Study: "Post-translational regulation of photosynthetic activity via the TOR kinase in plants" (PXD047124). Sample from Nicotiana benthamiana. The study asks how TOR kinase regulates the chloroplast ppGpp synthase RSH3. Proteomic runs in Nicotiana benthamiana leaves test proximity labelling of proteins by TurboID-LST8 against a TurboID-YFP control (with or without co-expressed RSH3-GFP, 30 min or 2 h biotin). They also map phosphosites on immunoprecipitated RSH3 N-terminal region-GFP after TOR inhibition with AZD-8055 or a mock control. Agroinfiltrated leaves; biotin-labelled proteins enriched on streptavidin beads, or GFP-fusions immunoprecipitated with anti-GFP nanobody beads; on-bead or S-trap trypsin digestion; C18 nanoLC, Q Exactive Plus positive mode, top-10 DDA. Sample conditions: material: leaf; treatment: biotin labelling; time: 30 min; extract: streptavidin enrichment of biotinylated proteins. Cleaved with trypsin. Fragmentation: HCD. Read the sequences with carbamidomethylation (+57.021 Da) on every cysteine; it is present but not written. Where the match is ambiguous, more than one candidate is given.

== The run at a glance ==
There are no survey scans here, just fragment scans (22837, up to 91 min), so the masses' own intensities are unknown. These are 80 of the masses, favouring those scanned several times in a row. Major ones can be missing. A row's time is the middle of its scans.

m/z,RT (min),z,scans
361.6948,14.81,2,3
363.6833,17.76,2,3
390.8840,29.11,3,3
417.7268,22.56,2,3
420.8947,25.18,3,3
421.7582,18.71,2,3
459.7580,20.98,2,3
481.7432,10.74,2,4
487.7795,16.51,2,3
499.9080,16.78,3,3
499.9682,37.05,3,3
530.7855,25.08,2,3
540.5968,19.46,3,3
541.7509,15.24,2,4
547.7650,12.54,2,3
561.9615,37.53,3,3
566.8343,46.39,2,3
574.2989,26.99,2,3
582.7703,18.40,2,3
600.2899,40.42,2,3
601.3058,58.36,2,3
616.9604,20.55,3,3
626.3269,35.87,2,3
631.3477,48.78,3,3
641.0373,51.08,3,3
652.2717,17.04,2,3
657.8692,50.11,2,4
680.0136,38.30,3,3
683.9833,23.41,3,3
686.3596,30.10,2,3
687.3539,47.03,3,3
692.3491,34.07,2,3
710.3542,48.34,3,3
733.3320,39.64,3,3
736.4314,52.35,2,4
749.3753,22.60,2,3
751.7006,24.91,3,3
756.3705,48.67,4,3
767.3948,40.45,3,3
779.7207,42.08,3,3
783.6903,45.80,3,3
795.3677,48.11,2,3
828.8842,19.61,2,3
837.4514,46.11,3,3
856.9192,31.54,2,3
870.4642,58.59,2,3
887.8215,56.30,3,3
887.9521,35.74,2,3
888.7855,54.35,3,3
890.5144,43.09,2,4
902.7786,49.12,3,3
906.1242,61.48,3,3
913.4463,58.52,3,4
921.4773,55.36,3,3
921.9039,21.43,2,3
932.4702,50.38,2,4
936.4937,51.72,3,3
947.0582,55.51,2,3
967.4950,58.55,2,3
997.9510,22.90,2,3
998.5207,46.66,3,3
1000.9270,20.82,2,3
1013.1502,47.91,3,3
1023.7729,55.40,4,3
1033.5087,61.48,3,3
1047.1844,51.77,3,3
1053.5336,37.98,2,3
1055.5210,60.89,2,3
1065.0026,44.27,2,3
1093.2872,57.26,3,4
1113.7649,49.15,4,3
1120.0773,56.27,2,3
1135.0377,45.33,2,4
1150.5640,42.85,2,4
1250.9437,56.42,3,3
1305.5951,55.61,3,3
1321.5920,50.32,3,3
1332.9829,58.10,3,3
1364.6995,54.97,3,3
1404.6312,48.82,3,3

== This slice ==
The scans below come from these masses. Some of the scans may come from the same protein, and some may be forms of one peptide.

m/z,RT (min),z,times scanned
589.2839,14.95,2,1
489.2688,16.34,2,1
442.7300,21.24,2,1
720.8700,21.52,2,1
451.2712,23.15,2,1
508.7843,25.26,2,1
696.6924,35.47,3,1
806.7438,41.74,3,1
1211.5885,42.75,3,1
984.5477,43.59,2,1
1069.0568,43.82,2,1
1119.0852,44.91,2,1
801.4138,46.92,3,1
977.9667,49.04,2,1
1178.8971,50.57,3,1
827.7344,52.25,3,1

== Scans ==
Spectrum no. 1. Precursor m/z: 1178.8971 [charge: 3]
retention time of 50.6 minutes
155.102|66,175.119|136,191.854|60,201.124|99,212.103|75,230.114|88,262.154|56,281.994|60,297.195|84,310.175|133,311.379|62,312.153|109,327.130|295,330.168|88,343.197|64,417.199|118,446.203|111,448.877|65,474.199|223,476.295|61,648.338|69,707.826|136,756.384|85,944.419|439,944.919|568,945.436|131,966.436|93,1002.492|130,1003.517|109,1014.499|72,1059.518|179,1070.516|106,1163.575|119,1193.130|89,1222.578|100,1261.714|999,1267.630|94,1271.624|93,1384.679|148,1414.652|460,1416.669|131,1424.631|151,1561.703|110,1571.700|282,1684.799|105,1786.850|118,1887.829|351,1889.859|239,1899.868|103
Peptide call: DTISPIESQVSNIFIPNDFPQSGDETYNLYK picked at isotope +3 - good, 85%
Assignments: 310.175 y2, 1414.652 y12, 707.826 y12^2+, 1561.703 y13, 1887.829 y16, 944.419 y16^2+, 330.168 b3, 417.199 b4, 756.384 b7, 1070.516 b10, 1271.624 b12, 1384.679 b13, 1222.578 y21-H2O^2+, 312.153 b3-H2O, 327.130 int(PND), 474.199 int(PNDF), 944.919 y16^2+ isotope

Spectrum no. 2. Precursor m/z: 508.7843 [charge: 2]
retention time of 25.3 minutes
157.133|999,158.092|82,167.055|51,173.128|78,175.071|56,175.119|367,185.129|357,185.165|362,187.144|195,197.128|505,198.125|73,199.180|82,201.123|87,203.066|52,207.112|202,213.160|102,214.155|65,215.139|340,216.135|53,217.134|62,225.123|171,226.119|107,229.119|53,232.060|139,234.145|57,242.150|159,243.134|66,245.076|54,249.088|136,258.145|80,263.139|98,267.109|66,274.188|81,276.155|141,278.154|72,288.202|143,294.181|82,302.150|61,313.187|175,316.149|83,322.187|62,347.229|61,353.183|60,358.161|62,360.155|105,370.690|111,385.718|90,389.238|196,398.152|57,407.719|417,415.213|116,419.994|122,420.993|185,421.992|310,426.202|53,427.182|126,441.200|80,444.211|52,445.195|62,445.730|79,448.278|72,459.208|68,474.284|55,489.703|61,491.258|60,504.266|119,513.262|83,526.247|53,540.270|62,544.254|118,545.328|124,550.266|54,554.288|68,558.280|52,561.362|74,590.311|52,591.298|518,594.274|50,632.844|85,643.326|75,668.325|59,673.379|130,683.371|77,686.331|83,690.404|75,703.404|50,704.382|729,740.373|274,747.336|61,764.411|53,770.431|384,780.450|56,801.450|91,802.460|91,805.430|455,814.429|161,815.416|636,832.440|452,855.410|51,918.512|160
Peptide call: ALQLSDLEK - firm, 99%
Assignments: 276.155 y2, 389.238 y3, 504.266 y4, 591.298 y5, 704.382 y6, 832.440 y7, 185.129 b2, 313.187 b3, 258.145 y2-H2O, 814.429 y7-H2O, 815.416 y7-NH3, 407.719 y7-H2O^2+, 157.133 a2, 316.149 int(LSD), 358.161 int(DLE), 444.211 int(QLSD), 445.195 int(SDLE)

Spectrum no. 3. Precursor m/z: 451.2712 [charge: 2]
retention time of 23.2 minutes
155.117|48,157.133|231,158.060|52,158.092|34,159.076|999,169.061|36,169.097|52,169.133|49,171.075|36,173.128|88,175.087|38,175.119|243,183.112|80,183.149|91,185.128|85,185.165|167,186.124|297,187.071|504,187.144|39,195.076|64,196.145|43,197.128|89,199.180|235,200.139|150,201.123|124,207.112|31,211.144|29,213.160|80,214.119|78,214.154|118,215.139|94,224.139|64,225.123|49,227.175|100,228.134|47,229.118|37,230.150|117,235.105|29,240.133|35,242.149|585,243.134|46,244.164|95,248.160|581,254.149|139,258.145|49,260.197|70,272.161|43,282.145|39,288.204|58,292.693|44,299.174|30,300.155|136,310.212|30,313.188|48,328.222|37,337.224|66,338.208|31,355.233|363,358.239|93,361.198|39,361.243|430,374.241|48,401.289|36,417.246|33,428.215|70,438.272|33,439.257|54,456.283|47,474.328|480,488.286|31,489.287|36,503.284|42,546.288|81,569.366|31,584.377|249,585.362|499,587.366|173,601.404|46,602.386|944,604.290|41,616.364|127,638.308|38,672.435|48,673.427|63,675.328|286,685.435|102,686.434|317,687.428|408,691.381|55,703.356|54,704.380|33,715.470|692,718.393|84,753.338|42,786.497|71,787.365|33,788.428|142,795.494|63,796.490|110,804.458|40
Peptide call: DAIQIITK - firm, 99%
Assignments: 248.160 y2, 361.243 y3, 474.328 y4, 602.386 y5, 715.470 y6, 358.239 y6^2+, 187.071 b2, 300.155 b3, 428.215 b4, 230.150 y2-H2O, 584.377 y5-H2O, 585.362 y5-NH3, 292.693 y5-H2O^2+, 169.061 b2-H2O, 282.145 b3-H2O, 159.076 a2, 272.161 a3, 157.133 int(AI-CO), 185.128 int(AI), 187.144 int(IT-CO), 197.128 int(IT-H2O), 199.180 int(II-CO), 214.154 int(IQ-CO), 215.139 int(IT), 227.175 int(II), 242.149 int(IQ), 310.212 int(IIT-H2O), 313.188 int(AIQ), 328.222 int(IIT), 355.233 int(IQI), 456.283 int(QIIT)

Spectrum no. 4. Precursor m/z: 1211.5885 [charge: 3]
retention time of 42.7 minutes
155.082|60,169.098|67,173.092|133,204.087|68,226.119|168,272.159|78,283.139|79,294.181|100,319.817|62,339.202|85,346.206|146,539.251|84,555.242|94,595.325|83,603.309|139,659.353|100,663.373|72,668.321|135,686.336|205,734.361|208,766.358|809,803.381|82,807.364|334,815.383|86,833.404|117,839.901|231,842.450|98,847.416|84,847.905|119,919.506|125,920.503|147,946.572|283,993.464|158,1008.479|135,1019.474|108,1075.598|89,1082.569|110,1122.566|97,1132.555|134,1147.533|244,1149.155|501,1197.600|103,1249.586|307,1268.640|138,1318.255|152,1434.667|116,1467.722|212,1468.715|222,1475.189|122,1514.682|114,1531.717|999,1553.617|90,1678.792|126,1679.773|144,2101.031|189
Peptide call: TAVDDALFADYKPTNAFLFPGQGAQSVGM[Oxidation]GAEAQK picked at isotope +1 - good, 90%
Assignments: 346.206 y3, 603.309 y6, 807.364 y8, 993.464 y10, 1249.586 y13, 1434.667 y15, 1531.717 y16, 766.358 y16^2+, 1678.792 y17, 839.901 y17^2+, 173.092 b2, 272.159 b3, 686.336 b7, 833.404 b8, 1019.474 b10, 847.416 b16^2+, 2101.031 b19, 1467.722 y16-CH4SO, 1514.682 y16-NH3, 734.361 y16-CH4SO^2+, 155.082 b2-H2O, 555.242 b6-H2O, 668.321 b7-H2O, 815.383 b8-H2O, 803.381 b15-NH3^2+, 283.139 int(PGQ), 1468.715 y16-CH4SO isotope

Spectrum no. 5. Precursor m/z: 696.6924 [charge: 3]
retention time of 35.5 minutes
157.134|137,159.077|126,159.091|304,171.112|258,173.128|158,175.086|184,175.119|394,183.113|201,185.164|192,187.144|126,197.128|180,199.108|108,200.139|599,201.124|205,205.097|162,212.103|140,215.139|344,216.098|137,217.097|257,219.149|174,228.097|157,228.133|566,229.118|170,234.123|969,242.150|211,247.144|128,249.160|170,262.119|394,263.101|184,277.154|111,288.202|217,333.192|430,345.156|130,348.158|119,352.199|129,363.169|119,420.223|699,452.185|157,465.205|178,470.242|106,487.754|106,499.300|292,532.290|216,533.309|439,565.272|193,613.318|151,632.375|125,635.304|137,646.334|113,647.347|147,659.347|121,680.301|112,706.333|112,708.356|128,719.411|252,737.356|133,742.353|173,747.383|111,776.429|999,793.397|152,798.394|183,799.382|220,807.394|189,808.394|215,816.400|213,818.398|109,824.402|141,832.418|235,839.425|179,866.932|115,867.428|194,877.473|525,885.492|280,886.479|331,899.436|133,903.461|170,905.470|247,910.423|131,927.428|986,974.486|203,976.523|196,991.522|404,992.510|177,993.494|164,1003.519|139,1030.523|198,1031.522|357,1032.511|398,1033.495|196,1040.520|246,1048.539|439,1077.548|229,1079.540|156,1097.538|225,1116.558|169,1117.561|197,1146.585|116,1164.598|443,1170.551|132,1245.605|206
Peptide call: NFTLHEGQLGNTGSVISWK - good, 90%
Assignments: 333.192 y2, 420.223 y3, 533.309 y4, 632.375 y5, 719.411 y6, 776.429 y7, 877.473 y8, 991.522 y9, 1048.539 y10, 262.119 b2, 363.169 b3, 613.318 b5, 742.353 b6, 799.382 b7, 927.428 b8, 1040.520 b9, 1097.538 b10, 974.486 y9-NH3, 487.754 y9-NH3^2+, 1030.523 y10-H2O, 1031.522 y10-NH3, 798.394 y15-NH3^2+, 905.470 y17-NH3^2+, 345.156 b3-H2O, 910.423 b8-NH3, 1079.540 b10-H2O, 234.123 a2, 899.436 a8, 159.077 int(TG), 171.112 int(LG), 173.128 int(IS-CO), 183.113 int(IS-H2O), 187.144 int(TL-CO), 197.128 int(TL-H2O), 201.124 int(IS), 215.139 int(TL), 216.098 int(NT), 242.150 int(QL), 352.199 int(TLH), 452.185 int(HEGQ), 159.091 Imm-W

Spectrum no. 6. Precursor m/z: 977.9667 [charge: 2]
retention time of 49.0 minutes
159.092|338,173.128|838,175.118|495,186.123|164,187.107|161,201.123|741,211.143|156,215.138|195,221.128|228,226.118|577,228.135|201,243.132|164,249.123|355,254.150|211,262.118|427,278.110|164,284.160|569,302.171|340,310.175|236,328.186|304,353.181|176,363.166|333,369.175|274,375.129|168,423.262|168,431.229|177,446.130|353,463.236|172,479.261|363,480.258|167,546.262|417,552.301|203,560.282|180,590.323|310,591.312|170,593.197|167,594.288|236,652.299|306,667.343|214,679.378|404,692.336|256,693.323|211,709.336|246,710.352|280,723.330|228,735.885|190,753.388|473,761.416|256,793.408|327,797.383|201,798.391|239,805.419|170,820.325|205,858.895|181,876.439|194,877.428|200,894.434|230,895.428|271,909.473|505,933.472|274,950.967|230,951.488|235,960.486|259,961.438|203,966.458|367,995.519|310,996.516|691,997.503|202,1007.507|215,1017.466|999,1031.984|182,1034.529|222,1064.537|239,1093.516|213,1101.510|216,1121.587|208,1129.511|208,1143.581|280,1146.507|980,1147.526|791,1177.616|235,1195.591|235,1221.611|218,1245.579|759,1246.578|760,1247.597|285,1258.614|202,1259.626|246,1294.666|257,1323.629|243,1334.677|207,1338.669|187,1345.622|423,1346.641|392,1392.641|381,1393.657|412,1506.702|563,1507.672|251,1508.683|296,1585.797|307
Peptide call: SITFNFVEGYMNELYK - firm, 99%
Assignments: 310.175 y2, 423.262 y3, 552.301 y4, 797.383 y6, 1017.466 y8, 1146.507 y9, 1245.579 y10, 1392.641 y11, 1506.702 y12, 201.123 b2, 302.171 b3, 710.352 b6, 284.160 b3-H2O, 431.229 b4-H2O, 546.262 b5-NH3, 692.336 b6-H2O, 693.323 b6-NH3, 173.128 a2, 363.166 int(TFN), 375.129 int(MNE), 1246.578 y10 isotope

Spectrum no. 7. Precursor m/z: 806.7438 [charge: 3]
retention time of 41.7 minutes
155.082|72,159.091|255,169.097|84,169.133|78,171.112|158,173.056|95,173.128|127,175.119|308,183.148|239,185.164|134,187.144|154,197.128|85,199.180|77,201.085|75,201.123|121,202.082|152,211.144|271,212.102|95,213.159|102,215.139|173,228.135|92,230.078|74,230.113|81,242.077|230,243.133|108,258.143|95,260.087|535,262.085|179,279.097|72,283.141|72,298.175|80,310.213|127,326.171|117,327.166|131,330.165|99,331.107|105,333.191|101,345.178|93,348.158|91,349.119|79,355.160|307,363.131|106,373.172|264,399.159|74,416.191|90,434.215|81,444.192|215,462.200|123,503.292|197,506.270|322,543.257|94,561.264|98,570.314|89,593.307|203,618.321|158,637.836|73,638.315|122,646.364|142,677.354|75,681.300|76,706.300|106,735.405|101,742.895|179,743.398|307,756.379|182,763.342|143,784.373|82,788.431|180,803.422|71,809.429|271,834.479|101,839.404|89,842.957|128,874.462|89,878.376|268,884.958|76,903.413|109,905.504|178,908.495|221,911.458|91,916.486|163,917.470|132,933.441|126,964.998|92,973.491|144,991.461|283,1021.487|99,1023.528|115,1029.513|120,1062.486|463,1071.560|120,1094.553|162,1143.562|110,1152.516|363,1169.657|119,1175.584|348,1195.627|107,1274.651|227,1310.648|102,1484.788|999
Peptide call: DGSIVNM[Oxidation]SLPIVLAIDDEDKEK picked at isotope +1 - firm, 99%
Assignments: 763.342 y6, 878.376 y7, 991.461 y8, 1062.486 y9, 1175.584 y10, 1274.651 y11, 637.836 y11^2+, 1484.788 y13, 742.895 y13^2+, 842.957 y15^2+, 916.486 y16^2+, 973.491 y17^2+, 173.056 b2, 260.087 b3, 373.172 b4, 933.441 b9, 1143.562 b11, 258.143 y2-H2O, 964.998 y17-NH3^2+, 242.077 b3-H2O, 355.160 b4-H2O, 345.178 a4, 298.175 int(SLP), 310.213 int(PIV), 331.107 int(NM[Oxidation]S-H2O), 348.158 int(M[Oxidation]SL), 349.119 int(NM[Oxidation]S), 462.200 int(NM[Oxidation]SL), 743.398 y13^2+ isotope

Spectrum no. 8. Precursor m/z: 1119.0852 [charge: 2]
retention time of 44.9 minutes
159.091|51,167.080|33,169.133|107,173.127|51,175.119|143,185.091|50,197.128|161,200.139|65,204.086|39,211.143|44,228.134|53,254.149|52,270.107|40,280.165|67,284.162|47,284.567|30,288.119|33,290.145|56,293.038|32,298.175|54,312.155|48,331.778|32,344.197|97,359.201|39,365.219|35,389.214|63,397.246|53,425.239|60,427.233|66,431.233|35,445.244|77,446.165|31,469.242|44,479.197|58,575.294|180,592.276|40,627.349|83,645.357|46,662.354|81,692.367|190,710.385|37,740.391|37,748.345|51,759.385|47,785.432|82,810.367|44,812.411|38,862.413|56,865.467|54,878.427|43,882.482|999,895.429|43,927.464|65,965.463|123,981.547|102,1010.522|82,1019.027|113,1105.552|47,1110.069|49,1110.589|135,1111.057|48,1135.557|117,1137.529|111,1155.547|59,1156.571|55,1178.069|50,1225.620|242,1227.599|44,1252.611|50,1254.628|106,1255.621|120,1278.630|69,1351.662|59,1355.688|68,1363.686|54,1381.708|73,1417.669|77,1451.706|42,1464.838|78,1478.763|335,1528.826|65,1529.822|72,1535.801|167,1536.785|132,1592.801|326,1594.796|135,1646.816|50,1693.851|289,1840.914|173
Peptide call: LSPVFTGGPGVDEVPPIWVDR - firm, 99%
Assignments: 175.119 y1, 290.145 y2, 389.214 y3, 575.294 y4, 785.432 y6, 882.482 y7, 981.547 y8, 1110.589 y9, 1225.620 y10, 1381.708 y12, 1478.763 y13, 1535.801 y14, 1592.801 y15, 1693.851 y16, 1840.914 y17, 1019.027 y19^2+, 298.175 b3, 397.246 b4, 645.357 b6, 1355.688 b14, 1363.686 y12-H2O, 759.385 y14-H2O^2+, 1010.522 y19-NH3^2+, 280.165 b3-H2O, 627.349 b6-H2O, 173.127 a2, 1110.069 precursor-H2O^2+, 167.080 int(SP-H2O), 169.133 int(PV-CO), 185.091 int(SP), 197.128 int(PV), 211.143 int(PI), 254.149 int(PGV), 284.162 int(SPV), 344.197 int(PVF), 445.244 int(PVFT), 159.091 Imm-W

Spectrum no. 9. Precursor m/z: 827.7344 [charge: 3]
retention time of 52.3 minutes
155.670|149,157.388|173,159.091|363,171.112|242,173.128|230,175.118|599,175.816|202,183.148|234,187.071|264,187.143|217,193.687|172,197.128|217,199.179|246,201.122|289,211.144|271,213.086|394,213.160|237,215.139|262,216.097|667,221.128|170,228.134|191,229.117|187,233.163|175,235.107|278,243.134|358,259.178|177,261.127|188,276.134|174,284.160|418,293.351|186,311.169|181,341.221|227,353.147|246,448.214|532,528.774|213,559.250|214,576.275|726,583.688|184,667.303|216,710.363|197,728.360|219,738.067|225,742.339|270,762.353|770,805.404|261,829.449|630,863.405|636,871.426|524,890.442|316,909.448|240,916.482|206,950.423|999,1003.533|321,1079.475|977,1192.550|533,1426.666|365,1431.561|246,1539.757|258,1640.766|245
Peptide call: TNPDGTVGVTISFLESTWQSADR - firm, 99%
Assignments: 175.118 y1, 448.214 y4, 576.275 y5, 762.353 y6, 863.405 y7, 950.423 y8, 1079.475 y9, 1192.550 y10, 1426.666 y12, 1539.757 y13, 1640.766 y14, 216.097 b2, 742.339 b8, 559.250 y5-NH3, 890.442 y16-NH3^2+, 667.303 b7-H2O, 173.128 int(TV-CO), 187.071 int(AD), 187.143 int(TI-CO), 197.128 int(TI-H2O), 201.122 int(TV), 213.086 int(PD), 215.139 int(TI), 235.107 int(SF), 243.134 int(LE), 159.091 Imm-W

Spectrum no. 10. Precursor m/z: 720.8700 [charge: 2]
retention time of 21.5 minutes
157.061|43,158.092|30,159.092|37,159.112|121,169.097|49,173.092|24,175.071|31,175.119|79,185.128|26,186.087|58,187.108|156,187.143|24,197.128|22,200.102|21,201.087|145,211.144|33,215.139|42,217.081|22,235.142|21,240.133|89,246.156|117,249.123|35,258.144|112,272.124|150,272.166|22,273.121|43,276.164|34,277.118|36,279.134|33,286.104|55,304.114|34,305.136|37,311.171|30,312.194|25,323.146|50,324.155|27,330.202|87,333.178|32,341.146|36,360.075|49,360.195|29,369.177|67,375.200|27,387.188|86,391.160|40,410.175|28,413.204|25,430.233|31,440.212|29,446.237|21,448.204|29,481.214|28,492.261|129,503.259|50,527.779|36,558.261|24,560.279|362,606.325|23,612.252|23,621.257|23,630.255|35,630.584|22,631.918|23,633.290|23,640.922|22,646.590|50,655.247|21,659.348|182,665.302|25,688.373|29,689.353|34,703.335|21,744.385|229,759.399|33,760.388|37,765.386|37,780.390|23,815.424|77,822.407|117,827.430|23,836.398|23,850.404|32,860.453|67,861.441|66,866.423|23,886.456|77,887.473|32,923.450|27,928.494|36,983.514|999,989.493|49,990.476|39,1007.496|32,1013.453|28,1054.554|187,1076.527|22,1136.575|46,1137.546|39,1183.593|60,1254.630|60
Peptide call: SVAEAPAAPELETR - firm, 99%
Assignments: 175.119 y1, 276.164 y2, 744.385 y6, 815.424 y7, 886.456 y8, 983.514 y9, 492.261 y9^2+, 1054.554 y10, 527.779 y10^2+, 1183.593 y11, 1254.630 y12, 187.108 b2, 258.144 b3, 387.188 b4, 923.450 b10, 158.092 y1-NH3, 169.097 b2-H2O, 240.133 b3-H2O, 369.177 b4-H2O, 440.212 b5-H2O, 159.112 a2, 173.092 int(AE-CO), 201.087 int(AE), 272.124 int(AEA), 311.171 int(APAA)

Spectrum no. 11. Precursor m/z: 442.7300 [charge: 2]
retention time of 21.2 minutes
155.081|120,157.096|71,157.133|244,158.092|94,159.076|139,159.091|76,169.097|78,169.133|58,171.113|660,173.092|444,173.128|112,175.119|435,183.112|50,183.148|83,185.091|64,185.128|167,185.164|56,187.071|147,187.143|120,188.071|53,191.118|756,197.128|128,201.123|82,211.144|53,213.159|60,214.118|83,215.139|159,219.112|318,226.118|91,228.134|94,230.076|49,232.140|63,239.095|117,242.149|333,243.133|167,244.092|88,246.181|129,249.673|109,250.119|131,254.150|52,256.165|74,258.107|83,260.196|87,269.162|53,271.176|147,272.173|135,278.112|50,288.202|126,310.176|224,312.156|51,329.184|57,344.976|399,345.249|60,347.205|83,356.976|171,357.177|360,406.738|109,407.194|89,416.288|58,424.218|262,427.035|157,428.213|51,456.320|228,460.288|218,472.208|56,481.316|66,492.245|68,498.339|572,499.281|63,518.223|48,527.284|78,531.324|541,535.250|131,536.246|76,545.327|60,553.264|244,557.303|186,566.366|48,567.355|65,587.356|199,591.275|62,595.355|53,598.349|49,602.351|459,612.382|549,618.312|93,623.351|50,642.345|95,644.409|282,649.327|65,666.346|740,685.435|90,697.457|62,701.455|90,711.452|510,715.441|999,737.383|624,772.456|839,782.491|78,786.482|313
Peptide call: FALENYK - good, 85%
Assignments: 310.176 y2, 424.218 y3, 553.264 y4, 666.346 y5, 737.383 y6, 219.112 b2, 407.194 y3-NH3, 535.250 y4-H2O, 191.118 a2
Looks chimeric with: TAVNPLLR (2+), giving 173.092 b2, 175.119 y1, 288.202 y2, 498.339 y4, 612.382 y5, 711.452 y6, 782.491 y7

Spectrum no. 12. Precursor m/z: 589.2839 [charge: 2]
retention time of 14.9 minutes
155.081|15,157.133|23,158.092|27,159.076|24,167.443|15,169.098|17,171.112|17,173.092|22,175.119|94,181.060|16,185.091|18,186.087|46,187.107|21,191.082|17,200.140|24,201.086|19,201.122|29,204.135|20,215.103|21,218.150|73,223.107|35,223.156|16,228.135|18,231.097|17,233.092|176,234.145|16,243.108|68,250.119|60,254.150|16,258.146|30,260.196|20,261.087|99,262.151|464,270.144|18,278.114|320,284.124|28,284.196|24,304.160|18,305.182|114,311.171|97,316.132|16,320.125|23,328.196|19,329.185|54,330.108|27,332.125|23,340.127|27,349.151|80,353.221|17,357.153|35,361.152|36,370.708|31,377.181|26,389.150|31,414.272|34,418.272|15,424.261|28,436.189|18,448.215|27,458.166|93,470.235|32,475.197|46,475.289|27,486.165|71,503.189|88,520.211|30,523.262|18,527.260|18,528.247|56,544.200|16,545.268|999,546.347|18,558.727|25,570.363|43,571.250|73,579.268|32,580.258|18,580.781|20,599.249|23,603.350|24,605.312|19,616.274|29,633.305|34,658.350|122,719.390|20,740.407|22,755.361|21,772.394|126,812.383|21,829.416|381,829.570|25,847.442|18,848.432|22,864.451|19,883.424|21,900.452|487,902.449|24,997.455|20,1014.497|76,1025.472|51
Peptide call: YNAGNIPADSR - firm, 99%
Assignments: 175.119 y1, 262.151 y2, 377.181 y3, 448.215 y4, 545.268 y5, 658.350 y6, 772.394 y7, 829.416 y8, 900.452 y9, 1014.497 y10, 278.114 b2, 349.151 b3, 520.211 b5, 633.305 b6, 158.092 y1-NH3, 527.260 y5-H2O, 528.247 y5-NH3, 755.361 y7-NH3, 812.383 y8-NH3, 883.424 y9-NH3, 261.087 b2-NH3, 332.125 b3-NH3, 389.150 b4-NH3, 503.189 b5-NH3, 616.274 b6-NH3, 250.119 a2, 169.098 int(PA), 186.087 int(NA), 200.140 int(NI-CO), 228.135 int(NI), 243.108 int(NAG), 284.124 int(PAD), 357.153 int(NAGN)

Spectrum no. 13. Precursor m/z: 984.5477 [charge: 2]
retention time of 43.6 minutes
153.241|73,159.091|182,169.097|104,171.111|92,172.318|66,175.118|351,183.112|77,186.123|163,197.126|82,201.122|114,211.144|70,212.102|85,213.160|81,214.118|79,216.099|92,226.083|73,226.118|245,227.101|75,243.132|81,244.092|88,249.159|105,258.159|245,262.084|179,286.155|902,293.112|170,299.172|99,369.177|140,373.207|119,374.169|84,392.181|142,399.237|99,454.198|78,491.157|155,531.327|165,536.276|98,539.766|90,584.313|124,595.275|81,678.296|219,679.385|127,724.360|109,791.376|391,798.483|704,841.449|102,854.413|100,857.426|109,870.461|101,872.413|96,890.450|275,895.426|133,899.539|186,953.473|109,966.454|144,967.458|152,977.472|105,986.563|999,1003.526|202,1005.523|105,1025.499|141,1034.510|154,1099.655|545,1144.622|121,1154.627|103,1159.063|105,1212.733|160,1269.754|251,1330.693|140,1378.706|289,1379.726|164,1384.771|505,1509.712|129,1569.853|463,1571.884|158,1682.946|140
Peptide call: VWIGQN[Deamidated]GLLSTPAVSAVVR - firm, 99%
Assignments: 175.118 y1, 531.327 y5, 798.483 y8, 899.539 y9, 986.563 y10, 1099.655 y11, 1212.733 y12, 1269.754 y13, 1384.771 y14, 1569.853 y16, 1682.946 y17, 286.155 b2, 399.237 b3, 584.313 b5, 258.159 a2, 169.097 int(PA), 171.111 int(IG), 183.112 int(LS-H2O), 201.122 int(LS), 216.099 int(QN[Deamidated]-CO), 244.092 int(QN[Deamidated]), 299.172 int(IGQ), 159.091 Imm-W

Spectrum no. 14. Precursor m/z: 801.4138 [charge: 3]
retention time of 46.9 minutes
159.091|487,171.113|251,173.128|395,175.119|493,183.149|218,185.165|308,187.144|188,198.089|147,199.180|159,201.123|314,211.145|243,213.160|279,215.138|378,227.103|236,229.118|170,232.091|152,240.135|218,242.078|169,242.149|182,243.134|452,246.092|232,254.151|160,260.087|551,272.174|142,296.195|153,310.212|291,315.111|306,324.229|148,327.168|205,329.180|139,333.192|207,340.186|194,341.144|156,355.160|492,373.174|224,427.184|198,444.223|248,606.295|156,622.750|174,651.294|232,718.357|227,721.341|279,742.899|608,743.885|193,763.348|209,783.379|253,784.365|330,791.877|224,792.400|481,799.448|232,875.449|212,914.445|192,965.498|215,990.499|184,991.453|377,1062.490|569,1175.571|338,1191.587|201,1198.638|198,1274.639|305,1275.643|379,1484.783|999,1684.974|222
Peptide call: DGSIVNMSLPIVLAIDDEDKEK picked at isotope +1 - good, 90%
Assignments: 763.348 y6, 991.453 y8, 1062.490 y9, 1175.571 y10, 1274.639 y11, 1484.783 y13, 742.899 y13^2+, 799.448 y14^2+, 965.498 y17^2+, 260.087 b3, 373.174 b4, 242.078 b3-H2O, 355.160 b4-H2O, 232.091 a3, 310.212 int(PIV), 324.229 int(LPI), 1275.643 y11 isotope

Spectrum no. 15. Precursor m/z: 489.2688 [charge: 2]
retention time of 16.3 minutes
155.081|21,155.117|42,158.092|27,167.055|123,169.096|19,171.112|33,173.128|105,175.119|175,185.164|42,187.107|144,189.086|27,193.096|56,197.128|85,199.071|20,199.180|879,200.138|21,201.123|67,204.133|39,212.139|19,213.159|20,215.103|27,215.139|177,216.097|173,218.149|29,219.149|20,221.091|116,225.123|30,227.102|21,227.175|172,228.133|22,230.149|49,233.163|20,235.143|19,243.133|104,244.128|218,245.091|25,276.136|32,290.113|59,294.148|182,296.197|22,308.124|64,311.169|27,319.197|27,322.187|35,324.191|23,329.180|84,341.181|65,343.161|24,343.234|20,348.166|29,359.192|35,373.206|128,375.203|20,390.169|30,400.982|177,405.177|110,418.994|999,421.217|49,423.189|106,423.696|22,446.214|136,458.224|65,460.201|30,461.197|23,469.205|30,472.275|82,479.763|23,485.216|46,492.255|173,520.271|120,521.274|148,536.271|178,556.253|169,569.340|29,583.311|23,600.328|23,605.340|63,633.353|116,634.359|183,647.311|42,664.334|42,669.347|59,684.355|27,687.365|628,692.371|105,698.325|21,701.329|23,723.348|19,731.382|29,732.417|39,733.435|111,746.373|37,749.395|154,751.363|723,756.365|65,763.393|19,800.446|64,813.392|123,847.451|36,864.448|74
Peptide call: LISQIEM[Oxidation]K - firm, 99%
Assignments: 294.148 y2, 423.189 y3, 536.271 y4, 664.334 y5, 751.363 y6, 864.448 y7, 227.175 b2, 230.149 y2-CH4SO, 276.136 y2-H2O, 359.192 y3-CH4SO, 405.177 y3-H2O, 472.275 y4-CH4SO, 647.311 y5-NH3, 687.365 y6-CH4SO, 800.446 y7-CH4SO, 296.197 b3-H2O, 199.180 a2, 311.169 int(ISQ-H2O), 329.180 int(ISQ), 390.169 int(IEM[Oxidation]), 458.224 int(SQIE)

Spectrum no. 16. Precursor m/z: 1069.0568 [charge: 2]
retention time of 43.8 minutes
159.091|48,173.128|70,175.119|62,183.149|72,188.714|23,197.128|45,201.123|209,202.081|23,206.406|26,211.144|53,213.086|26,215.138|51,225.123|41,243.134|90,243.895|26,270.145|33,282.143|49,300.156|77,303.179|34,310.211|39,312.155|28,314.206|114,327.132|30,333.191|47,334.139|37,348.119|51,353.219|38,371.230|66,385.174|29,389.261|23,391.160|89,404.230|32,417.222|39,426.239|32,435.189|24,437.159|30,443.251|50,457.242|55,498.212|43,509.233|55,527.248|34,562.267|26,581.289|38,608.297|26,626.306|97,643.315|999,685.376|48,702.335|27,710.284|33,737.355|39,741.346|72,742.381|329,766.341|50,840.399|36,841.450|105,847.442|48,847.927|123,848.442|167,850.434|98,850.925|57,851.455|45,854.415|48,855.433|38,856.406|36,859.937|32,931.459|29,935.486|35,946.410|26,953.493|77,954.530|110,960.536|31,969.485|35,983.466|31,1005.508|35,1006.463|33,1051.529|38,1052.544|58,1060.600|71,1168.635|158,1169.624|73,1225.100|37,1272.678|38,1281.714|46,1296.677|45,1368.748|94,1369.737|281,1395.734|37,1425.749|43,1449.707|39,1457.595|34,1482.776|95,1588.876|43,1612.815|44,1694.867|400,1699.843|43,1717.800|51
Peptide call: SLIEPDGGSLVDLVVPENQR - firm, 99%
Assignments: 175.119 y1, 303.179 y2, 417.222 y3, 643.315 y5, 742.381 y6, 841.450 y7, 954.530 y8, 1168.635 y10, 1281.714 y11, 1368.748 y12, 1425.749 y13, 1482.776 y14, 1694.867 y16, 847.927 y16^2+, 201.123 b2, 314.206 b3, 443.251 b4, 856.406 b9, 969.485 b10, 1296.677 b13, 1395.734 b14, 1052.544 y9-NH3, 173.128 a2, 197.128 int(VP), 202.081 int(GGS), 213.086 int(PD), 215.138 int(IE-CO), 225.123 int(IE-H2O), 243.134 int(IE), 327.132 int(PDGG), 527.248 int(PDGGSL)

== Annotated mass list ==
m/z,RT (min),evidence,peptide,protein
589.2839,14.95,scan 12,YNAGNIPADSR,Probable voltage-gated potassium channel subunit beta (A0A1U7Y7I4)
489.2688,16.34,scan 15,LISQIEM[Oxidation]K,MLP-like protein 43 (A0A5B9Y6Q5)
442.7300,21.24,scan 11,FALENYK,Probable voltage-gated potassium channel subunit beta (A0A1U7Y7I4)
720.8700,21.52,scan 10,SVAEAPAAPELETR,Small ribosomal subunit protein uS9c (A0A1U7XZR3)
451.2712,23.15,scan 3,DAIQIITK,"Phosphoglucomutase, cytoplasmic (A0AC58TWF4)"
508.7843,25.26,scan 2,ALQLSDLEK,Uncharacterized protein LOC104245106 (A0A1U7Y4C8)
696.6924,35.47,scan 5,NFTLHEGQLGNTGSVISWK,MLP-like protein 43 (A0A5B9Y6Q5)
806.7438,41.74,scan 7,DGSIVNM[Oxidation]SLPIVLAIDDEDKEK picked at isotope +1,sulfate adenylyltransferase (A0A1U7VIE0)
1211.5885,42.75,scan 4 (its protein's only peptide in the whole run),TAVDDALFADYKPTNAFLFPGQGAQSVGM[Oxidation]GAEAQK picked at isotope +1,"Malonyl-CoA-acyl carrier protein transacylase, mitochondrial (A0A1U7YIG7) (rests on one peptide)"
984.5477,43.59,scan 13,VWIGQN[Deamidated]GLLSTPAVSAVVR,"Phosphoglucomutase, cytoplasmic (A0AC58TWF4)"
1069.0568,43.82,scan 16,SLIEPDGGSLVDLVVPENQR,sulfate adenylyltransferase (A0A1U7VIE0)
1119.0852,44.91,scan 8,LSPVFTGGPGVDEVPPIWVDR,"Protein TOC75-3, chloroplastic-like (A0A1S4C5E5)"
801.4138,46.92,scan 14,DGSIVNMSLPIVLAIDDEDKEK picked at isotope +1,sulfate adenylyltransferase (A0A1U7VIE0)
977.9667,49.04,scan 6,SITFNFVEGYMNELYK,MLP-like protein 43 (A0A5B9Y6Q5)
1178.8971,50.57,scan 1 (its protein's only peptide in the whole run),DTISPIESQVSNIFIPNDFPQSGDETYNLYK picked at isotope +3,ycf2-A (rests on one peptide)
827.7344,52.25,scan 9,TNPDGTVGVTISFLESTWQSADR,"Protein TOC75-3, chloroplastic-like (A0A1S4C5E5)"

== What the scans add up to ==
- Scans 3 and 13: 2 peptides of Phosphoglucomutase, cytoplasmic (LOC107832007, A0AC58TWF4, Nicotiana tabacum). These scans cover residues 70-77 and 87-105 of its 585 residues.
- Scans 5, 6 and 15: 3 peptides of MLP-like protein 43 (A0A5B9Y6Q5, Nicotiana benthamiana). These scans cover residues 7-14, 41-59 and 81-96 of its 146 residues.
- Scans 7, 14 and 16: 2 peptides of sulfate adenylyltransferase (LOC104213769, A0A1U7VIE0, Nicotiana sylvestris). These scans cover residues 73-92 and 148-169 of its 488 residues.
- Scans 8 and 9: 2 peptides of Protein TOC75-3, chloroplastic-like (LOC107815100, A0A1S4C5E5, Nicotiana tabacum). These scans cover residues 226-248 and 537-557 of its 813 residues.
- Scans 11 and 12: 2 peptides of Probable voltage-gated potassium channel subunit beta (LOC104244223, A0A1U7Y7I4, Nicotiana sylvestris). These scans cover residues 221-238 of its 330 residues.